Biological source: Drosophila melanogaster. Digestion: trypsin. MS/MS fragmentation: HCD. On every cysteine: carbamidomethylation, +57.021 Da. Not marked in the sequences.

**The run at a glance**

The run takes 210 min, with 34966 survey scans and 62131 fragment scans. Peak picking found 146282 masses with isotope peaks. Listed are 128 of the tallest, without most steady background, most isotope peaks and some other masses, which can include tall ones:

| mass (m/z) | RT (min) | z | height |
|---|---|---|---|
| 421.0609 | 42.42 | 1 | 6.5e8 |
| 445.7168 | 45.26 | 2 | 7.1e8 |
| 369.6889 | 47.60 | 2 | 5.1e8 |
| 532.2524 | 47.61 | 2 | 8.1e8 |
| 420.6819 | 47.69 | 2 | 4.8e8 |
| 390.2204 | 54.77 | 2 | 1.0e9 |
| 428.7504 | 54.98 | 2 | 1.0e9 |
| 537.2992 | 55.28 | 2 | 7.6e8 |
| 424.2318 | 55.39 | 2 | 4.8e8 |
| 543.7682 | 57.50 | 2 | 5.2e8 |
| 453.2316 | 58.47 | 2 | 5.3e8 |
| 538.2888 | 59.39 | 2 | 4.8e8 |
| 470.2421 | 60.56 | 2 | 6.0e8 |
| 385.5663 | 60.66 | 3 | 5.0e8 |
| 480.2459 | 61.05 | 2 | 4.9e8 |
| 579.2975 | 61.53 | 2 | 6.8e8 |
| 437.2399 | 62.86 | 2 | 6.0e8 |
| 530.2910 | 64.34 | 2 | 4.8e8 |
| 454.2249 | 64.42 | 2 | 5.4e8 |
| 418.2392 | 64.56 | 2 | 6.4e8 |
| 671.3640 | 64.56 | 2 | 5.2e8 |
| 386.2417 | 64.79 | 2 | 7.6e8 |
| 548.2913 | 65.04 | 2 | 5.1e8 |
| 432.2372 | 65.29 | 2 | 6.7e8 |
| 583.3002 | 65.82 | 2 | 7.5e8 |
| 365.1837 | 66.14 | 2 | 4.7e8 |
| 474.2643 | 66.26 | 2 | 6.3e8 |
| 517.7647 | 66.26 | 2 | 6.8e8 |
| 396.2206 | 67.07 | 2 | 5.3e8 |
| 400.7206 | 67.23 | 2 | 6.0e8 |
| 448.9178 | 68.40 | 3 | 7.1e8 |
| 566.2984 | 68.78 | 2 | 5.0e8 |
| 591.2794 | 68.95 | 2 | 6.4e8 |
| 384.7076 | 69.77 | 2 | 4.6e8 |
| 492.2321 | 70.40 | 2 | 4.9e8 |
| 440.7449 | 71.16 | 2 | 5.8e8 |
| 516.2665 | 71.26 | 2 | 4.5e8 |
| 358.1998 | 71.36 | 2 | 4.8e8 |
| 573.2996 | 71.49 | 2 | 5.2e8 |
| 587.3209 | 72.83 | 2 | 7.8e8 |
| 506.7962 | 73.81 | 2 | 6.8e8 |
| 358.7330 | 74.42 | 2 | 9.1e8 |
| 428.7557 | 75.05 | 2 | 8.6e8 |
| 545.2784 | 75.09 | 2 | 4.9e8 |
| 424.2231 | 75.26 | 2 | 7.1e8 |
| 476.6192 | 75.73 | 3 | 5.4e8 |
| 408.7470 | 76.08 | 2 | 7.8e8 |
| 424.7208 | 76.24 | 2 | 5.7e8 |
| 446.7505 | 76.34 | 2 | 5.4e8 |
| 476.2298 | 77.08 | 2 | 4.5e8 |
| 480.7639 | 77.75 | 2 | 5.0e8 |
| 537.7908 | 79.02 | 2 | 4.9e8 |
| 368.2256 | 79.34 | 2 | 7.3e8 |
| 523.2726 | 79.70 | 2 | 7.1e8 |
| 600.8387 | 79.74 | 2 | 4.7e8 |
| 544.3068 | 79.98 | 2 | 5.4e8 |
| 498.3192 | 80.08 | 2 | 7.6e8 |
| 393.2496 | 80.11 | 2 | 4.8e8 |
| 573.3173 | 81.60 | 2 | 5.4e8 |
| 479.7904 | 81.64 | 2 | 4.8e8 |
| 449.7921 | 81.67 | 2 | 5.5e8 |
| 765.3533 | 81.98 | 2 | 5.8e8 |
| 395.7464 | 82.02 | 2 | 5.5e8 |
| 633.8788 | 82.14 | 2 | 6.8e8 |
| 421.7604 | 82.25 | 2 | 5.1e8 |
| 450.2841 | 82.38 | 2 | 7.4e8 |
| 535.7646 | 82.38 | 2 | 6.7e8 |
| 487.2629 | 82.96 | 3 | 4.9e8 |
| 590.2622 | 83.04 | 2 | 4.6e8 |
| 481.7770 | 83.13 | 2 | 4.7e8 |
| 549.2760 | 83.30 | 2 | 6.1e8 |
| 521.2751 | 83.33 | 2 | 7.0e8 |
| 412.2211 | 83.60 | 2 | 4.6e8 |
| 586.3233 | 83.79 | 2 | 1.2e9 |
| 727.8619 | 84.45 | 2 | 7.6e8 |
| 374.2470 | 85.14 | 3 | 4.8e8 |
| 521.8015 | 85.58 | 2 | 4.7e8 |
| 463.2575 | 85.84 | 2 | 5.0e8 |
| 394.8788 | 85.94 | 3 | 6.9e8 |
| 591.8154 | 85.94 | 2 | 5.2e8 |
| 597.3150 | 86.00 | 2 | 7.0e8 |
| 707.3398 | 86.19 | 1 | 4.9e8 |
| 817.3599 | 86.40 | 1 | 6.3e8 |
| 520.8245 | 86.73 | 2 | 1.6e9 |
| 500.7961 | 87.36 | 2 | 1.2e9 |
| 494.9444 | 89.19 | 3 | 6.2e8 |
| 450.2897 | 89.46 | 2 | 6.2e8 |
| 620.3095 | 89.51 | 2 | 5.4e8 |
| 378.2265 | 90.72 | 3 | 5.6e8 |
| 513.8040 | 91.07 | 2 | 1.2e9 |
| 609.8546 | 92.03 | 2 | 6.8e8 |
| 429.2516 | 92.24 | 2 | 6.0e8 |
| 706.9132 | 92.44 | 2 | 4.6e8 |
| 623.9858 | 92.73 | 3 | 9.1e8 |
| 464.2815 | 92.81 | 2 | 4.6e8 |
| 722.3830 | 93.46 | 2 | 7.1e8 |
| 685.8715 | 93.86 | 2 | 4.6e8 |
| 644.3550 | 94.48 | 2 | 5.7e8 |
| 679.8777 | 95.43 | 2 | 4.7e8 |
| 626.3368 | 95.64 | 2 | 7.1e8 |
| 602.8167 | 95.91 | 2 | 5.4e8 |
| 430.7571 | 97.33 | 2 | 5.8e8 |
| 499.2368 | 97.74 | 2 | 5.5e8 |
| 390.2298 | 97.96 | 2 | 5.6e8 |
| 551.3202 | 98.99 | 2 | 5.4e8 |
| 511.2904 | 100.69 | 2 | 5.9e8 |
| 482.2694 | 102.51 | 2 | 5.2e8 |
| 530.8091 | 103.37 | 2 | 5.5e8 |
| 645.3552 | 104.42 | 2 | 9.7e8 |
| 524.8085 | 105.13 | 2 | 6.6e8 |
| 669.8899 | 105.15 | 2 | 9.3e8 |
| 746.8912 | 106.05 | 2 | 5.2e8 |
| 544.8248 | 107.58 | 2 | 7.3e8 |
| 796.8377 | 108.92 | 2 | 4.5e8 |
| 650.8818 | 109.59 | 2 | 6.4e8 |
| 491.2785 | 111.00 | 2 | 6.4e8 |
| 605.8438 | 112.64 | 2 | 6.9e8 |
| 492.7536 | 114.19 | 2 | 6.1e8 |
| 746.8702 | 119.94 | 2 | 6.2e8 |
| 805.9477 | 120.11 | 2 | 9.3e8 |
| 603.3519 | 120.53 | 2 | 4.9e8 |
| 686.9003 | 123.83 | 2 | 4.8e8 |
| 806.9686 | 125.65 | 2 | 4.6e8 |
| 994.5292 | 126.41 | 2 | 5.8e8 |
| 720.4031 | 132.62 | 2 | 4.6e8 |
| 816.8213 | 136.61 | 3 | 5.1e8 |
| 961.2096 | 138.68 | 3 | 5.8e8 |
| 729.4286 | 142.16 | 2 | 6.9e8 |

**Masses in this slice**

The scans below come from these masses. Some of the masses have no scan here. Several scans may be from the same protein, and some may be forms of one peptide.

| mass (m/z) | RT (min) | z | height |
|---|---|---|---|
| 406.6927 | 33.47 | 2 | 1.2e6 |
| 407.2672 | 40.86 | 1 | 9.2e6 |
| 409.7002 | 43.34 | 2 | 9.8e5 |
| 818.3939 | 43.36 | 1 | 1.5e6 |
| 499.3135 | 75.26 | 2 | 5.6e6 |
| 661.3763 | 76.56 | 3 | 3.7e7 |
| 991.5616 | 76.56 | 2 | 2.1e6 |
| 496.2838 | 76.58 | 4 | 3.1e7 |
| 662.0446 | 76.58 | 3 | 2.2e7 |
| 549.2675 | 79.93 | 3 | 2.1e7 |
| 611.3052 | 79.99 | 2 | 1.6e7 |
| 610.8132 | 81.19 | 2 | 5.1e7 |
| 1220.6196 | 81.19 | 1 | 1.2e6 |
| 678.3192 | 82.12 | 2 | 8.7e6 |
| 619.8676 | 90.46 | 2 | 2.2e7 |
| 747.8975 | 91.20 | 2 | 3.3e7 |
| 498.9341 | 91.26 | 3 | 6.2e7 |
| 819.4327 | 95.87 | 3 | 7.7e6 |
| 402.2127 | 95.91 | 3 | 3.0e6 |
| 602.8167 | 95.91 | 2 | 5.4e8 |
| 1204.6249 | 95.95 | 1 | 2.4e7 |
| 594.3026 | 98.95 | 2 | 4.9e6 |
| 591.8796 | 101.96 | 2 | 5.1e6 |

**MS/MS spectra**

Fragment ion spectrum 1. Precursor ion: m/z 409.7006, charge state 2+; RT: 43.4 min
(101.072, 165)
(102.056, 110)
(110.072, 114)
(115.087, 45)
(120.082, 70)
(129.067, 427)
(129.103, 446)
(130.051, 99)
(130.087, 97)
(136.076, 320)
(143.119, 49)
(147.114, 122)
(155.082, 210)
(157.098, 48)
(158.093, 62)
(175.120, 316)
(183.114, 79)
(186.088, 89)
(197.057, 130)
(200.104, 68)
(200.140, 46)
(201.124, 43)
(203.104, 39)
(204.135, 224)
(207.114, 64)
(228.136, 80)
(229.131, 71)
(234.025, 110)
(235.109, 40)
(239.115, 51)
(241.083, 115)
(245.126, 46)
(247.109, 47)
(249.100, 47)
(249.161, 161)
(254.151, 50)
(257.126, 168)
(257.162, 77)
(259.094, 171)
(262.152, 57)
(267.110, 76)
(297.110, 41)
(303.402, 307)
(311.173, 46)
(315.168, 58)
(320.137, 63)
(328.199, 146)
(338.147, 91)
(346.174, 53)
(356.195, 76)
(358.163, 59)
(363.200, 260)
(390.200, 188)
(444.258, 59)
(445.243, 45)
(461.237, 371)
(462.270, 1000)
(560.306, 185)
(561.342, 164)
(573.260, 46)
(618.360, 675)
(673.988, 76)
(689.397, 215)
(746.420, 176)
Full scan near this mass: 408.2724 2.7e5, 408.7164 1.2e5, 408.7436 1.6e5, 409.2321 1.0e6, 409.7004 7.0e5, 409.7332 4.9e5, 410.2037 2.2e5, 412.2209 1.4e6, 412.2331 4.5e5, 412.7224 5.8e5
Best match: (fo)-TEVAGEGK
Confidence in the match: 85%
Alternative assignments: other - 15%
Annotation: y1 at 147.114 | y2 at 204.135 | y4 at 390.200 | y5 at 461.237 | y6 at 560.306 | b1 at 130.051 | b2 at 259.094 | b3 at 358.163 | y1-H2O at 129.103 | y1-NH3 at 130.087 | y3-H2O at 315.168 | b2-H2O at 241.083 | a1 at 102.056

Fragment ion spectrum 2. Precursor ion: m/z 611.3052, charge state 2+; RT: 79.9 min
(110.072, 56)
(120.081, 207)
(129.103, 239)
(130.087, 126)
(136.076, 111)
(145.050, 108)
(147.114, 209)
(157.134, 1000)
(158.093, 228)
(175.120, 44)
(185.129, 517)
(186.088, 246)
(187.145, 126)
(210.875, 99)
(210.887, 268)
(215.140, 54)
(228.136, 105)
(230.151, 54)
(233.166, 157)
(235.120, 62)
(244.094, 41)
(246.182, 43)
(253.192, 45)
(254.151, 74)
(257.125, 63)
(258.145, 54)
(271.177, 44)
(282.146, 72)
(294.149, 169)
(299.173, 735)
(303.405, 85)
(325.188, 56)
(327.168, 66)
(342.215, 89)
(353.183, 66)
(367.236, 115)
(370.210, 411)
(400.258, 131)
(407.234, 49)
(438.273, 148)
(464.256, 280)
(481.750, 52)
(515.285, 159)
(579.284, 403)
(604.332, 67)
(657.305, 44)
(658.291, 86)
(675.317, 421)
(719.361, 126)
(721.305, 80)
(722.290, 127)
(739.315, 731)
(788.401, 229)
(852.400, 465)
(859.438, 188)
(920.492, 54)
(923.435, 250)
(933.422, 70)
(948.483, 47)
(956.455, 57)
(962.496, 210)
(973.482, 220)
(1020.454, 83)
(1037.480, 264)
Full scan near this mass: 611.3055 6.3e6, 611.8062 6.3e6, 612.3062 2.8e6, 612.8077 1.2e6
Best match: ALNALCN(deam)GLM(ox)K
Confidence in the match: 99%
Annotation: y1 at 147.114 | y2 at 294.149 | y3 at 407.234 | y4 at 464.256 | y5 at 579.284 | y6 at 739.315 | y7 at 852.400 | y8 at 923.435 | y9 at 1037.480 | b2 at 185.129 | b3 at 299.173 | b4 at 370.210 | y1-H2O at 129.103 | y1-NH3 at 130.087 | y2-CH4SO at 230.151 | y4-CH4SO at 400.258 | y5-CH4SO at 515.285 | y6-CH4SO at 675.317 | y6-NH3 at 722.290 | y7-CH4SO at 788.401 | y8-CH4SO at 859.438 | y9-CH4SO at 973.482 | y9-NH3 at 1020.454 | b3-NH3 at 282.146 | b4-NH3 at 353.183 | a2 at 157.134 | a3 at 271.177 | a4 at 342.215 | internal-NA-CO at 158.093 | internal-NA at 186.088 | internal-LN at 228.136

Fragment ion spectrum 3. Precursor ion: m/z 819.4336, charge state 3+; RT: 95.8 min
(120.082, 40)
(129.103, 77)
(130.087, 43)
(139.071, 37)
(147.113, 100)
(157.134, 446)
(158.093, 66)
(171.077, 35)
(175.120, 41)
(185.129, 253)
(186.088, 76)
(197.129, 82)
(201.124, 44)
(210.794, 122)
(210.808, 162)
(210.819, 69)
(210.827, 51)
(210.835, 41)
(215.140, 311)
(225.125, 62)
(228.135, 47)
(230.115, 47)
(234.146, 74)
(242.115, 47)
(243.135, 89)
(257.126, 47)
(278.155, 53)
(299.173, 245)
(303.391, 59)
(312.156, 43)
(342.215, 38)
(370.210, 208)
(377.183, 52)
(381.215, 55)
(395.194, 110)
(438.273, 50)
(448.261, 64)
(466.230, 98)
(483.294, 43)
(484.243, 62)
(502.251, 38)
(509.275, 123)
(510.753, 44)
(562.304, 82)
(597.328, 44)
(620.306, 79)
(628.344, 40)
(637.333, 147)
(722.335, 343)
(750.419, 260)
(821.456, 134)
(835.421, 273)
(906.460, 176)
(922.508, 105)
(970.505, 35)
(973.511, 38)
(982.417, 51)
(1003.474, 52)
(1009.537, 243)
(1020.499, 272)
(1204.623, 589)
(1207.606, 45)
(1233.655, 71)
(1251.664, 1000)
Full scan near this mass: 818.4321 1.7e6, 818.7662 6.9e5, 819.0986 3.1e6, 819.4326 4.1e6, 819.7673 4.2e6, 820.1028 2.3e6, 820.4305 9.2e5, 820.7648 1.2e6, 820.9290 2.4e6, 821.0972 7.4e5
Best match: ALNALCNGLM(ox)KELSTALQQFSK picked at isotope +3
Confidence in the match: 70%
Alternative assignments: ALNALCN(deam)GLM(ox)KELSTALQQFSK picked at isotope +2 - 30%
Annotation, taking the likeliest candidate: y1 at 147.113 | y2 at 234.146 | y3 at 381.215 | y4 at 509.275 | y5 at 637.333 | y6 at 750.419 | y7 at 821.456 | y8 at 922.508 | y9 at 1009.537 | y11 at 1251.664 | b2 at 185.129 | b3 at 299.173 | b4 at 370.210 | b5 at 483.294 | y1-H2O at 129.103 | y1-NH3 at 130.087 | y5-NH3 at 620.306 | y11-H2O at 1233.655 | a2 at 157.134 | a4 at 342.215 | internal-NA-CO at 158.093 | internal-NA at 186.088 | internal-LS at 201.124 | internal-EL-CO at 215.140 | internal-EL-H2O at 225.125 | internal-LN at 228.135 | internal-EL at 243.135 | internal-QQ at 257.126 | imm. F at 120.082

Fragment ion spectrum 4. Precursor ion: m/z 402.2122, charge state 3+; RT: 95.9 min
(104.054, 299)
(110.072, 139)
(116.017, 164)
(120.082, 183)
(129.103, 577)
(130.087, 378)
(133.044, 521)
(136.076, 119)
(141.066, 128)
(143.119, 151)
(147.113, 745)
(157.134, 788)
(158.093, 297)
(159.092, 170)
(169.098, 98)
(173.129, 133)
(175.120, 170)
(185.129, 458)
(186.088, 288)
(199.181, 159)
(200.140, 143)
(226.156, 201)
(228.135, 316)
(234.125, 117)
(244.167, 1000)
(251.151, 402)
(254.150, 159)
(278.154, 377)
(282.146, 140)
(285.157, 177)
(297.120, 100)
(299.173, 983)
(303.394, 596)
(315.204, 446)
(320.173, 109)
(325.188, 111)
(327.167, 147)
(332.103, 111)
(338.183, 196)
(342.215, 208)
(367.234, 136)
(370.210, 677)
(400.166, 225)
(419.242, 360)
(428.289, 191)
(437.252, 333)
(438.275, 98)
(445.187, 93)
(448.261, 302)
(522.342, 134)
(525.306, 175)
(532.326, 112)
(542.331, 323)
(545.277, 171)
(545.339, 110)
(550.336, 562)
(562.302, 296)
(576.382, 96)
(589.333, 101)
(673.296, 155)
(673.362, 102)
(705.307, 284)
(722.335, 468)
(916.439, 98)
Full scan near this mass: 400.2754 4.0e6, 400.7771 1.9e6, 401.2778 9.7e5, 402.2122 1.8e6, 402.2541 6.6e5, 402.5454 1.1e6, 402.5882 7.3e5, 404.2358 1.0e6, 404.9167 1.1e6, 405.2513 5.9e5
Against scan 2, this peptide measures about 16.98 Da lighter. Recurring here: scan 2's b2, b3, b4 and y1. Shifted by that mass: that scan's y5 to 562.302, y6 to 722.335.
Best match: ALNALCNGLMK
Confidence in the match: 99%
Annotation: y1 at 147.113 | y2 at 278.154 | y4 at 448.261 | y5 at 562.302 | y6 at 722.335 | b2 at 185.129 | b3 at 299.173 | b4 at 370.210 | y1-H2O at 129.103 | y1-NH3 at 130.087 | y5-NH3 at 545.277 | y6-NH3 at 705.307 | b3-NH3 at 282.146 | a2 at 157.134 | a4 at 342.215 | internal-NGL at 285.157 | internal-CNG at 332.103 | internal-LCNG at 445.187 | imm. M at 104.054 | imm. C(cam) at 133.044
Looks chimeric with: LHSVLLNIAPK, 3+, precursor 402.25. Ions: y2 at 244.167 | b2 at 251.151 | y3 at 315.204 | b3 at 338.183 | y4 at 428.289 | b4 at 437.252 | y5 at 542.331 | b5 at 550.336

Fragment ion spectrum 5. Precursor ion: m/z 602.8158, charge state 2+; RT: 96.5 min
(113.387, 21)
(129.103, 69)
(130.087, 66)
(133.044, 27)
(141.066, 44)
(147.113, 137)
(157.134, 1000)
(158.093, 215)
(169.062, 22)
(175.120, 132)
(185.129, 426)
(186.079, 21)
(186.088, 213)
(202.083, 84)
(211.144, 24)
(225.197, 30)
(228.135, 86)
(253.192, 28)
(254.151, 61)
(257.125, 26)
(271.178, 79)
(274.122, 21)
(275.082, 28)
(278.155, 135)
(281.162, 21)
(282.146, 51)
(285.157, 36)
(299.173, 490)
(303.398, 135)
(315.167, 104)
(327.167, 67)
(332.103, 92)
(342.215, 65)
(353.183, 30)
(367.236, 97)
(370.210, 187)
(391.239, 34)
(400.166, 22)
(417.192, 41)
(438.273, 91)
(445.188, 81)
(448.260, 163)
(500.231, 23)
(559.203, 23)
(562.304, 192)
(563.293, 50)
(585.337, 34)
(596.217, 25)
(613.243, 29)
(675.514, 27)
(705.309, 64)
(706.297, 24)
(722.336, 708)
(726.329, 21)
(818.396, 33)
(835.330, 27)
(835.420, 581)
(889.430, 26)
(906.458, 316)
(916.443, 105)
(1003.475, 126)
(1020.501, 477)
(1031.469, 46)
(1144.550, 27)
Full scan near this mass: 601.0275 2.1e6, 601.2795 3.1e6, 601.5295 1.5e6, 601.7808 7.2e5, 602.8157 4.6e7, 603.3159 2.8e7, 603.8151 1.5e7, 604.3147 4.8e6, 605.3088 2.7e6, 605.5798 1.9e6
Same neutral mass as scan 4, at another charge. The peaks in common include that scan's b2, b3, b4, y1, y2, y4, y5 and y6.
Best match: ALNALCNGLMK
Confidence in the match: 99%
Annotation: y1 at 147.113 | y2 at 278.155 | y3 at 391.239 | y4 at 448.260 | y5 at 562.304 | y6 at 722.336 | y7 at 835.420 | y8 at 906.458 | y9 at 1020.501 | b2 at 185.129 | b3 at 299.173 | b4 at 370.210 | y1-H2O at 129.103 | y1-NH3 at 130.087 | y6-NH3 at 705.309 | y7-NH3 at 818.396 | y8-NH3 at 889.430 | y9-NH3 at 1003.475 | b3-H2O at 281.162 | b3-NH3 at 282.146 | b4-NH3 at 353.183 | a2 at 157.134 | a3 at 271.178 | a4 at 342.215 | internal-NA-CO at 158.093 | internal-NA at 186.088 | internal-LN at 228.135 | internal-LC at 274.122 | internal-CN at 275.082 | internal-NGL at 285.157 | internal-CNG at 332.103 | internal-LCNG at 445.188 | imm. C(cam) at 133.044

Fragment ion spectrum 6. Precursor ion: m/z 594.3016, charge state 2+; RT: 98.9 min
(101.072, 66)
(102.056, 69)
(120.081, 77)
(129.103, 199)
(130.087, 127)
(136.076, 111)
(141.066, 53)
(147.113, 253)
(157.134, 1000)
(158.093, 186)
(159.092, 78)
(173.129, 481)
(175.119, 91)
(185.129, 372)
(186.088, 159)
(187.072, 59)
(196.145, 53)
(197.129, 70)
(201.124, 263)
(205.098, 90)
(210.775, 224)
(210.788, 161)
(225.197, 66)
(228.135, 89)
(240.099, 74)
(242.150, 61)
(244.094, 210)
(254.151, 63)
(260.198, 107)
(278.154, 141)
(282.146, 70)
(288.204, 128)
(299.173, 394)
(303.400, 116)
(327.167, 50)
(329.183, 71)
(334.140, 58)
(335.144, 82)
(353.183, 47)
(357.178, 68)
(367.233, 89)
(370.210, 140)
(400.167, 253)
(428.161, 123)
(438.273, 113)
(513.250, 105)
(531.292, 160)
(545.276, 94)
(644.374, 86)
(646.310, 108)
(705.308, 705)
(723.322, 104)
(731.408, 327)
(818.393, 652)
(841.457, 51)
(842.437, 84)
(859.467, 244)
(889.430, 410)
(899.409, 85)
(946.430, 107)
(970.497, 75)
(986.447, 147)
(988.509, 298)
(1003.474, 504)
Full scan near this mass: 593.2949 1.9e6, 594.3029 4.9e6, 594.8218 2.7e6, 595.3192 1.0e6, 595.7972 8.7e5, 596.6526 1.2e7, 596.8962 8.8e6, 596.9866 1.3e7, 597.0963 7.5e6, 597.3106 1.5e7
Against scan 4, this peptide measures about 17.03 Da lighter. Recurring here: that scan's b2, b3, b4, y1 and y2. Shifted by that mass: that scan's y5 to 545.276, y6 to 705.308.
Best match: ALNALCN(-nh3)GLMK
Confidence in the match: 70%
Alternative assignments: other - 30%
Annotation: y1 at 147.113 | y2 at 278.154 | y5 at 545.276 | y6 at 705.308 | y7 at 818.393 | y8 at 889.430 | y9 at 1003.474 | b2 at 185.129 | b3 at 299.173 | b4 at 370.210 | y1-H2O at 129.103 | y1-NH3 at 130.087 | y9-NH3 at 986.447 | b3-NH3 at 282.146 | b4-NH3 at 353.183 | b7-NH3 at 723.322 | a2 at 157.134 | internal-NA-CO at 158.093 | internal-NA at 186.088 | internal-LN at 228.135 | internal-LCN(-nh3)G at 428.161

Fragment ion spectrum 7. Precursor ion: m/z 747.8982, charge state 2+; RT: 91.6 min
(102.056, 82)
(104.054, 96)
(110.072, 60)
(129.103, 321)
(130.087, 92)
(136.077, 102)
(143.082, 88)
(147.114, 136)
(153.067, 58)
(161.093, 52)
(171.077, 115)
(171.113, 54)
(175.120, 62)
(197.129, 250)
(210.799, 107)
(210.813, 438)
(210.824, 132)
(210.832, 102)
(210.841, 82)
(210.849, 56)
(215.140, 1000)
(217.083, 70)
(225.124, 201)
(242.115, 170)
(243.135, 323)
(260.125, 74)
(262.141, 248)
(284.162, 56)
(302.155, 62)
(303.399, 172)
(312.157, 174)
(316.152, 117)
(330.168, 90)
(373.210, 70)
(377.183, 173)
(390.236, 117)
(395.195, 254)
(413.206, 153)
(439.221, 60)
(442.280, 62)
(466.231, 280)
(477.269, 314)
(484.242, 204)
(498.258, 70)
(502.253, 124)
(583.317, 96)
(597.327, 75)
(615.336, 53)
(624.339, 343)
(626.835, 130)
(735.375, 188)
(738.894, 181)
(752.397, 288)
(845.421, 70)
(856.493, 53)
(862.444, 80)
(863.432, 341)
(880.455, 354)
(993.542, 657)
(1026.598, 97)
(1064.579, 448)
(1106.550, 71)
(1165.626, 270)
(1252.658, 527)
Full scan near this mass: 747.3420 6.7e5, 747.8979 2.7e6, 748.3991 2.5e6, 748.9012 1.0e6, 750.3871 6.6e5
Best match: ELSTALQQFSKDK
Confidence in the match: 99%
Annotation: y1 at 147.114 | y2 at 262.141 | y3 at 390.236 | y4 at 477.269 | y5 at 624.339 | y6 at 752.397 | y7 at 880.455 | y8 at 993.542 | y9 at 1064.579 | y10 at 1165.626 | y10(2+) at 583.317 | y11 at 1252.658 | y11(2+) at 626.835 | b2 at 243.135 | b3 at 330.168 | b5 at 502.253 | b6 at 615.336 | y1-H2O at 129.103 | y1-NH3 at 130.087 | y3-NH3 at 373.210 | y6-NH3 at 735.375 | y7-H2O at 862.444 | y7-NH3 at 863.432 | b2-H2O at 225.124 | b3-H2O at 312.157 | b4-H2O at 413.206 | b5-H2O at 484.242 | b6-H2O at 597.327 | a1 at 102.056 | a2 at 215.140 | precursor-H2O(2+) at 738.894 | internal-STA-H2O at 242.115 | internal-STA at 260.125

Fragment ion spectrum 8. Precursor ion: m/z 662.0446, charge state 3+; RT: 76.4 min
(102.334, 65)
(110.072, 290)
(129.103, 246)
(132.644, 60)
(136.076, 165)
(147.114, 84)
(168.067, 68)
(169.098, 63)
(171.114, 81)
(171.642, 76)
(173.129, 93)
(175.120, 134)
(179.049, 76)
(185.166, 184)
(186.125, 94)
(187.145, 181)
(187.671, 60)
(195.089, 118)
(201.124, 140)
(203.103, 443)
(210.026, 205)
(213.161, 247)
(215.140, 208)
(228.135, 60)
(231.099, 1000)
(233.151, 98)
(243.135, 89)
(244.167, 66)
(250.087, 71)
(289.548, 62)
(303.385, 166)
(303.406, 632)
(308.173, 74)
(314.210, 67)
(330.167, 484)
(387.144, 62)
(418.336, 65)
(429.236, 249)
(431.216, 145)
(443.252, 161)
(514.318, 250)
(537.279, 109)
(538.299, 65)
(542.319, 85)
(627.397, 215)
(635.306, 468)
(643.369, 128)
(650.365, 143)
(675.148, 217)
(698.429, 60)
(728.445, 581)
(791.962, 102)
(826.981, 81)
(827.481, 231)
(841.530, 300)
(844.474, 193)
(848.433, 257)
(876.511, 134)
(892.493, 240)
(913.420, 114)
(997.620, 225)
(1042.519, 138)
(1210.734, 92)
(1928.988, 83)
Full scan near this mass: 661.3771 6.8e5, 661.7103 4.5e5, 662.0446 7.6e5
Best match: TEVAGEGKNVGVITLNRPK picked at isotope +2
Confidence in the match: 99%
Annotation: y1 at 147.114 | y2 at 244.167 | y5 at 627.397 | y6 at 728.445 | y7 at 841.530 | y9 at 997.620 | y11 at 1210.734 | y13(2+) at 698.429 | y16(2+) at 826.981 | y17(2+) at 876.511 | b2 at 231.099 | b3 at 330.167 | b11 at 1042.519 | y1-H2O at 129.103 | a2 at 203.103 | internal-VAG at 228.135 | internal-VIT at 314.210 | y16(2+)+i at 827.481

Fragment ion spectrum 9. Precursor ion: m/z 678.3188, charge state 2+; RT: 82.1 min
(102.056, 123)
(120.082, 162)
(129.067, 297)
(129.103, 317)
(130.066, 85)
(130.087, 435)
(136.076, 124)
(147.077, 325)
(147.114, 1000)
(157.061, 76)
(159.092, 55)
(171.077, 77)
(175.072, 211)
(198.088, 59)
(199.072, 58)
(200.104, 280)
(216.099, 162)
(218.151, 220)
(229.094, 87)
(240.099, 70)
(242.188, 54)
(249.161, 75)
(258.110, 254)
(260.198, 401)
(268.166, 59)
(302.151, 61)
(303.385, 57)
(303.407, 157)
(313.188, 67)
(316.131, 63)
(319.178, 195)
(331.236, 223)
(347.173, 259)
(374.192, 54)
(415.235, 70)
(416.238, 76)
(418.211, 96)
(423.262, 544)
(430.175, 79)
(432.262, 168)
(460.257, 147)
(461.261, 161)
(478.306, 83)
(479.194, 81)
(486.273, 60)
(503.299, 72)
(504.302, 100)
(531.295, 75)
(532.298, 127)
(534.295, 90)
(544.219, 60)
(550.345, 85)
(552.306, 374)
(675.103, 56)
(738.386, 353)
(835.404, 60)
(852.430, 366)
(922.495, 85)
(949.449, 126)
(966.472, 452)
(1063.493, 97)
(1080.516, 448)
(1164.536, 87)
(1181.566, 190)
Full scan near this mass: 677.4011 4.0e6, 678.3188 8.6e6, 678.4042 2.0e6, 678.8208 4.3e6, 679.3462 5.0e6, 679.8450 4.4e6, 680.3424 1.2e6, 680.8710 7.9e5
Best match: SSTNNNWEYIK
Confidence in the match: 99%
Annotation: y1 at 147.114 | y2 at 260.198 | y3 at 423.262 | y4 at 552.306 | y5 at 738.386 | y6 at 852.430 | y7 at 966.472 | y8 at 1080.516 | y9 at 1181.566 | b2 at 175.072 | y1-H2O at 129.103 | y1-NH3 at 130.087 | y2-H2O at 242.188 | y4-H2O at 534.295 | y6-NH3 at 835.404 | y7-NH3 at 949.449 | y8-NH3 at 1063.493 | y9-NH3 at 1164.536 | b2-H2O at 157.061 | b3-H2O at 258.110 | a2 at 147.077 | internal-TN-H2O at 198.088 | internal-TN at 216.099 | internal-NN at 229.094 | internal-WE at 316.131 | internal-NWE at 430.175 | internal-WEY at 479.194 | internal-NNWE at 544.219 | imm. E at 102.056 | imm. Y at 136.076 | imm. W at 159.092

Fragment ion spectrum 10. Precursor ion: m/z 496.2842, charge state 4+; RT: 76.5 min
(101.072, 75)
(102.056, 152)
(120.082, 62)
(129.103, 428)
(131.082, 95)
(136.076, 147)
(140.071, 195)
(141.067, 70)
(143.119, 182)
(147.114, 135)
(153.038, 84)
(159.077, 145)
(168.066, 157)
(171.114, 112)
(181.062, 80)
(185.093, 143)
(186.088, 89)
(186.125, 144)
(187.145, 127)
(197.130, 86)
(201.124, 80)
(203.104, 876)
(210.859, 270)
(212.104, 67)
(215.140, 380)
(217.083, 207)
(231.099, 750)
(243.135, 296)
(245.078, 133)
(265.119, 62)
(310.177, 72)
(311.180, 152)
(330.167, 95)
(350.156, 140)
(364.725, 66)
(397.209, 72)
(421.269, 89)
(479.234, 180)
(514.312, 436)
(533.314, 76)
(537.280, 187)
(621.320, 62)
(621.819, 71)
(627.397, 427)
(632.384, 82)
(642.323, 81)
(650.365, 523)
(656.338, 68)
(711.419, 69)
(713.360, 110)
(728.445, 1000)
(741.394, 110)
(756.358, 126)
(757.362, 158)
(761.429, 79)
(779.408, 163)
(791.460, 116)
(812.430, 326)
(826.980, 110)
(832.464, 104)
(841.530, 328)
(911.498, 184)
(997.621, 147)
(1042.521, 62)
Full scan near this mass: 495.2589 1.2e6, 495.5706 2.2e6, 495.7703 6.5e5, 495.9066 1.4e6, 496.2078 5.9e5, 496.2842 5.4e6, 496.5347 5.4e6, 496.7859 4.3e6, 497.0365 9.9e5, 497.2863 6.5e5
Best match: TEVAGEGKNVGVITLNRPK
Confidence in the match: 99%
Annotation: y1 at 147.114 | y4 at 514.312 | y5 at 627.397 | y6 at 728.445 | y6(2+) at 364.725 | y7 at 841.530 | y7(2+) at 421.269 | y9 at 997.621 | y15(2+) at 791.460 | y16(2+) at 826.980 | b2 at 231.099 | b3 at 330.167 | b11 at 1042.521 | y1-H2O at 129.103 | y6-NH3 at 711.419 | a2 at 203.104 | imm. E at 102.056

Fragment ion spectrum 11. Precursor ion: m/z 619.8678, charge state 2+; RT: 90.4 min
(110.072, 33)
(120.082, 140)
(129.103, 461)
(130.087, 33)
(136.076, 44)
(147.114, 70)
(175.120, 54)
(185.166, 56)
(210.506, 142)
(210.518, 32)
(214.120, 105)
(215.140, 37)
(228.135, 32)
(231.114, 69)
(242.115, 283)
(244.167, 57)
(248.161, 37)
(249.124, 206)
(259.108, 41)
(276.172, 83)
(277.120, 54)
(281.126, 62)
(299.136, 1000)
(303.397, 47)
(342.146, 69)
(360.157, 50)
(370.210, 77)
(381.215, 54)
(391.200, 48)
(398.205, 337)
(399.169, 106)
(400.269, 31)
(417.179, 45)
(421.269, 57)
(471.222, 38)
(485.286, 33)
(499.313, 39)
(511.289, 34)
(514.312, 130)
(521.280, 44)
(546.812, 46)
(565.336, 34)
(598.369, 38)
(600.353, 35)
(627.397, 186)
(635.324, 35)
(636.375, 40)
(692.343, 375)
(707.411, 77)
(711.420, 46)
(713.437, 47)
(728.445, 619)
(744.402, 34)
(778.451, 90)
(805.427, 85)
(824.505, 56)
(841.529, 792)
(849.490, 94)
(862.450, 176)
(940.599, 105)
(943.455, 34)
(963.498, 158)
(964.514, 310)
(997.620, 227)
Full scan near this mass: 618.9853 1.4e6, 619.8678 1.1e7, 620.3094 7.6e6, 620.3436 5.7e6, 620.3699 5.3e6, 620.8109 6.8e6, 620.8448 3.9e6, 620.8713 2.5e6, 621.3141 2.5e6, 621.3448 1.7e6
Relative to scan 10, this peptide measures about 743.39 Da lighter. Recurring here: scan 10's y1, y4, y5, y6, y7, y7(2+) and y9. Moved by the same mass: that scan's b11 to 299.136 (b3 here).
Best match: (fo)-NVGVITLNRPK
Confidence in the match: 85%
Alternative assignments: other - 15%
Annotation: y1 at 147.114 | y2 at 244.167 | y3 at 400.269 | y4 at 514.312 | y5 at 627.397 | y6 at 728.445 | y7 at 841.529 | y7(2+) at 421.269 | y8 at 940.599 | y9 at 997.620 | y9(2+) at 499.313 | b2 at 242.115 | b3 at 299.136 | b4 at 398.205 | b5 at 511.289 | b10(2+) at 546.812 | y1-H2O at 129.103 | y1-NH3 at 130.087 | y6-NH3 at 711.420 | y7-NH3 at 824.505 | b3-H2O at 281.126 | b7-H2O at 707.411 | a2 at 214.120 | a4 at 370.210 | internal-IT at 215.140 | internal-LN at 228.135 | internal-TLNR at 485.286

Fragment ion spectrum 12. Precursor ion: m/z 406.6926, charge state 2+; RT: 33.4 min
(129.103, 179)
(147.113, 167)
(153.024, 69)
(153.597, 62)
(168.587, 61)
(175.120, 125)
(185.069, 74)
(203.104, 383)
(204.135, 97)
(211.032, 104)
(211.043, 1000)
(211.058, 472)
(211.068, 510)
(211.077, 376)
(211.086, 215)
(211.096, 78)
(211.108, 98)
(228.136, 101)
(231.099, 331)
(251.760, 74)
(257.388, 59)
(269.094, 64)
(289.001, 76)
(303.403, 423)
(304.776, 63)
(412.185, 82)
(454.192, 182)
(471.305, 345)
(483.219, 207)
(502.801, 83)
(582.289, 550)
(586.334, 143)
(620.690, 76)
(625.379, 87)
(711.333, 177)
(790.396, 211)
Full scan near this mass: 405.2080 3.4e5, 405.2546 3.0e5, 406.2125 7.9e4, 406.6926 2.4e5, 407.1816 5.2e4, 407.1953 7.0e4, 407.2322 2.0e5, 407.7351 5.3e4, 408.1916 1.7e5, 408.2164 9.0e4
Best match: TEVAGEGK + a sodium ion in place of a proton (+21.982 Da) (site open)
Confidence in the match: 90%
Annotation: y1 at 147.113 | y2 at 204.135 | y4 at 412.185 | y5 at 483.219 | y6 at 582.289 | y7 at 711.333 | b2 at 231.099 | y1-H2O at 129.103 | a2 at 203.104 | internal-VAG at 228.136

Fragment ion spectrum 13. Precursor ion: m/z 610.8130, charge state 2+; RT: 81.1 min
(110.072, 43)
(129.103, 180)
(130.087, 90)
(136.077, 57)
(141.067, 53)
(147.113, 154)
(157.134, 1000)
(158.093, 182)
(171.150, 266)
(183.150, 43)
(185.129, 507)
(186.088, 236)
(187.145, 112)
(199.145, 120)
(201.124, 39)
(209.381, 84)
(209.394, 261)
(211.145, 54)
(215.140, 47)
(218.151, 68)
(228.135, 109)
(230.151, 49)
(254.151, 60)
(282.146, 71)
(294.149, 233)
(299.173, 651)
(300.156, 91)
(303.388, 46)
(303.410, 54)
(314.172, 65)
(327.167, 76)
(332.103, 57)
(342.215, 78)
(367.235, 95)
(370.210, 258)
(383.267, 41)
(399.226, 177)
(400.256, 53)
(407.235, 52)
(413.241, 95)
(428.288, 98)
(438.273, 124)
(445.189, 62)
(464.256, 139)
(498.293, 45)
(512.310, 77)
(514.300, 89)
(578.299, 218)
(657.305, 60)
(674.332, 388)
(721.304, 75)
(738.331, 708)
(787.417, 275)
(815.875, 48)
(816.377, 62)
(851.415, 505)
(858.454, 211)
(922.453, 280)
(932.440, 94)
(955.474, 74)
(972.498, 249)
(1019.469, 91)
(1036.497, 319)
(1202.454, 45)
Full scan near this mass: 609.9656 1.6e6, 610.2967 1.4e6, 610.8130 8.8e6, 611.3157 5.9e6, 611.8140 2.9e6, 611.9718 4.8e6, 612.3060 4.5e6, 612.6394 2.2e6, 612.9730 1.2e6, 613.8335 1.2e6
Compared with scan 2, the neutral mass is about 0.98 Da lighter. The peaks in common include that scan's b2, b3, b4, y1, y2, y3 and y4. Moved by the same mass: that scan's y5 to 578.299, y6 to 738.331, y7 to 851.415, y8 to 922.453, y9 to 1036.497.
Best match: ALNALCNGLM(ox)K
Confidence in the match: 99%
Annotation: y1 at 147.113 | y2 at 294.149 | y3 at 407.235 | y4 at 464.256 | y5 at 578.299 | y6 at 738.331 | y7 at 851.415 | y8 at 922.453 | y9 at 1036.497 | b2 at 185.129 | b3 at 299.173 | b4 at 370.210 | y1-H2O at 129.103 | y1-NH3 at 130.087 | y2-CH4SO at 230.151 | y4-CH4SO at 400.256 | y5-CH4SO at 514.300 | y6-CH4SO at 674.332 | y6-NH3 at 721.304 | y7-CH4SO at 787.417 | y8-CH4SO at 858.454 | y9-CH4SO at 972.498 | y9-NH3 at 1019.469 | b3-NH3 at 282.146 | a2 at 157.134 | a4 at 342.215 | internal-NA-CO at 158.093 | internal-NA at 186.088 | internal-LN at 228.135 | internal-CNG at 332.103 | internal-LCNG at 445.189

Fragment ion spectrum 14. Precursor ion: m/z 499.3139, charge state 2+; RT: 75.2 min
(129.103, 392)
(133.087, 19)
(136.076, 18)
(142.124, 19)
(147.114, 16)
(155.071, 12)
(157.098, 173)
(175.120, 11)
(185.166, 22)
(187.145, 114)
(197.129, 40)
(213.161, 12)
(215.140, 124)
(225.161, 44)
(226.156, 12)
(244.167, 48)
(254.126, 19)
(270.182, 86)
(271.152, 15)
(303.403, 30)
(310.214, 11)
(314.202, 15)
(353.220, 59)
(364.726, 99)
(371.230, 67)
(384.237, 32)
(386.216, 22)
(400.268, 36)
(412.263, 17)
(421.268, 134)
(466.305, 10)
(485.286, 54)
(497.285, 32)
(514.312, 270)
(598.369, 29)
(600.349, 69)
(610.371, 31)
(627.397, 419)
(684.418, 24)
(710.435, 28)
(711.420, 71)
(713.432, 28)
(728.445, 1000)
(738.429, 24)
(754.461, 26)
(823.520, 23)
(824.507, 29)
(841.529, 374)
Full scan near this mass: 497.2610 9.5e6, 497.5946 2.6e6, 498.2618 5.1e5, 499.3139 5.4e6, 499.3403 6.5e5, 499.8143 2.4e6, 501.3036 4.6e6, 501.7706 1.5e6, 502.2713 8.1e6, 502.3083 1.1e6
Compared with scan 10, this peptide measures about 984.49 Da lighter. The peaks in common include that scan's y1, y4, y5, y6, y6(2+), y7 and y7(2+).
Best match: GVITLNRPK
Confidence in the match: 99%
Annotation: y1 at 147.114 | y2 at 244.167 | y3 at 400.268 | y4 at 514.312 | y5 at 627.397 | y5(2+) at 314.202 | y6 at 728.445 | y6(2+) at 364.726 | y7 at 841.529 | y7(2+) at 421.268 | b2 at 157.098 | b3 at 270.182 | b4 at 371.230 | b7 at 754.461 | y2-H2O at 226.156 | y4-NH3 at 497.285 | y5-NH3 at 610.371 | y6-H2O at 710.435 | y6-NH3 at 711.420 | y7-H2O at 823.520 | y7-NH3 at 824.507 | y7-H2O(2+) at 412.263 | b4-H2O at 353.220 | b5-H2O at 466.305 | a2 at 129.103 | internal-VI-CO at 185.166 | internal-IT-CO at 187.145 | internal-IT-H2O at 197.129 | internal-VI at 213.161 | internal-IT at 215.140 | internal-NR at 271.152 | internal-LNR at 384.237 | internal-TLNR at 485.286

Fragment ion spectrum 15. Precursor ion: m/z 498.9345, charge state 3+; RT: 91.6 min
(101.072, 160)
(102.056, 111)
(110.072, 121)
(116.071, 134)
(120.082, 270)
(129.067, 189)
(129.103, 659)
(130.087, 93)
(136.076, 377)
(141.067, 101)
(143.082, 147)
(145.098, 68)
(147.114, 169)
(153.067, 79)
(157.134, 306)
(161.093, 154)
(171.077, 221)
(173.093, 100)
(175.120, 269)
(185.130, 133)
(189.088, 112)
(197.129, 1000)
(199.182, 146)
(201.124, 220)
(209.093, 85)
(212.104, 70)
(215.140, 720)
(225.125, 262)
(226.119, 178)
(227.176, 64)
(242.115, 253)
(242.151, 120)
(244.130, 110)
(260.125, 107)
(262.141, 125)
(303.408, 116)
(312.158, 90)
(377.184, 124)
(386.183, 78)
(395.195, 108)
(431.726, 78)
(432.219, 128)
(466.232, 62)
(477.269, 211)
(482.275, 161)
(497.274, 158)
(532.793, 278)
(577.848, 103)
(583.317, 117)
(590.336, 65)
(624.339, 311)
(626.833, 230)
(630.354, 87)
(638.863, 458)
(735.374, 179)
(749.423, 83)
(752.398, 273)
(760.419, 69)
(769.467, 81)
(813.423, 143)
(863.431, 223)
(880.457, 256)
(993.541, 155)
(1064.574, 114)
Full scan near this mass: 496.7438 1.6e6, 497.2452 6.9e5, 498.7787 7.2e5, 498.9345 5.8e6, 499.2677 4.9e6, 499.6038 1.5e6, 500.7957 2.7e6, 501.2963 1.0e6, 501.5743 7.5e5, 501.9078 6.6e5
Same neutral mass as scan 7, at another charge and at about the same time. Recurring here: scan 7's y4, y5, y6, y7, y8, y9, y10(2+) and y11(2+).
Best match: ELSTALQQFSKDK
Confidence in the match: 99%
Annotation: y1 at 147.114 | y2 at 262.141 | y4 at 477.269 | y5 at 624.339 | y6 at 752.398 | y7 at 880.457 | y8 at 993.541 | y8(2+) at 497.274 | y9 at 1064.574 | y9(2+) at 532.793 | y10(2+) at 583.317 | y11(2+) at 626.833 | y1-H2O at 129.103 | y1-NH3 at 130.087 | y2-H2O at 244.130 | y6-NH3 at 735.374 | y7-NH3 at 863.431 | y7-H2O(2+) at 431.726 | y7-NH3(2+) at 432.219 | b2-H2O at 225.125 | b3-H2O at 312.158 | a1 at 102.056 | a2 at 215.140 | internal-STA-H2O at 242.115 | internal-STA at 260.125 | imm. Q at 101.072 | imm. F at 120.082

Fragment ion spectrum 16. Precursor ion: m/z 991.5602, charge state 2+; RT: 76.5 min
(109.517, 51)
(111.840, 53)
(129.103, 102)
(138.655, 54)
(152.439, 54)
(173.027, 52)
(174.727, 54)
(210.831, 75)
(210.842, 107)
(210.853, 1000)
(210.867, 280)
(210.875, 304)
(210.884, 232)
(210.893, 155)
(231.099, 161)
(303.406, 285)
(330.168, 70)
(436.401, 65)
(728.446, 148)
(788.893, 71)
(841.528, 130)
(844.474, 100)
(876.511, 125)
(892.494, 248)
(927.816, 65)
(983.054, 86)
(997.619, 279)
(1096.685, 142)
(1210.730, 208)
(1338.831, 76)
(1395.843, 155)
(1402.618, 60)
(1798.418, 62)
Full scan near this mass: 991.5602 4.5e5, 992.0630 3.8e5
Same neutral mass as scan 10, in a different charge state and at about the same time. The peaks in common include scan 10's b2, b3, y6, y7 and y9.
Best match: TEVAGEGKNVGVITLNRPK
Confidence in the match: 99%
Annotation: y6 at 728.446 | y7 at 841.528 | y9 at 997.619 | y10 at 1096.685 | y11 at 1210.730 | y12 at 1338.831 | y13 at 1395.843 | y17(2+) at 876.511 | b2 at 231.099 | b3 at 330.168 | y1-H2O at 129.103 | precursor-NH3(2+) at 983.054

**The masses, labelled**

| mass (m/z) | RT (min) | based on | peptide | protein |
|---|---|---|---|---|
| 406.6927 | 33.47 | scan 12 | TEVAGEGK plus a sodium ion in place of a proton (+21.982 Da), site not determined | Echs1 |
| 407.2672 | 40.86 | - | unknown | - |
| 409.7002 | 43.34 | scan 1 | (fo)-TEVAGEGK | Echs1 |
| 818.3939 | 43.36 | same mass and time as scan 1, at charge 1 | (fo)-TEVAGEGK | Echs1 |
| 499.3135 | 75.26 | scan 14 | GVITLNRPK | Echs1 |
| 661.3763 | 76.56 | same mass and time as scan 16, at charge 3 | TEVAGEGKNVGVITLNRPK | Echs1 |
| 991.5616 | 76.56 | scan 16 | TEVAGEGKNVGVITLNRPK | Echs1 |
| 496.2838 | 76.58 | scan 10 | TEVAGEGKNVGVITLNRPK | Echs1 |
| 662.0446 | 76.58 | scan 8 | TEVAGEGKNVGVITLNRPK picked at isotope +2 | Echs1 |
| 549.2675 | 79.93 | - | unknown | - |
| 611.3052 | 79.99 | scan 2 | ALNALCN(deam)GLM(ox)K | Echs1 |
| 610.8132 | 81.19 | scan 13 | ALNALCNGLM(ox)K | Echs1 |
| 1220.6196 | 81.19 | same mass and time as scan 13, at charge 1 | ALNALCNGLM(ox)K | Echs1 |
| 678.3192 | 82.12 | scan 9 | SSTNNNWEYIK | Echs1 |
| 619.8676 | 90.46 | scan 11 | (fo)-NVGVITLNRPK | Echs1 |
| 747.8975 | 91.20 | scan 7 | ELSTALQQFSKDK | Echs1 |
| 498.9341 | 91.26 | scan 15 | ELSTALQQFSKDK | Echs1 |
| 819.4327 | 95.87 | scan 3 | ALNALCNGLM(ox)KELSTALQQFSK picked at isotope +3 (uncertain) | Echs1 |
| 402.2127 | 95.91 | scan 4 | ALNALCNGLMK | Echs1 |
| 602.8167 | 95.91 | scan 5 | ALNALCNGLMK | Echs1 |
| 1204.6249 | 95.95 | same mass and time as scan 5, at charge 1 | ALNALCNGLMK | Echs1 |
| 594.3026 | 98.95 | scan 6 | ALNALCN(-nh3)GLMK (uncertain) | Echs1, if the peptide is right |
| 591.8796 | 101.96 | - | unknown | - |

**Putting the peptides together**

- Scans 1, 2, 3, 4, 5, 7, 8, 9, 10, 11, 12, 13, 14, 15 and 16: 8 peptides of Probable enoyl-CoA hydratase, mitochondrial (Echs1, Q7JR58). These scans cover residues 32-85 of its 295 residues. Scan 6 may belong here too.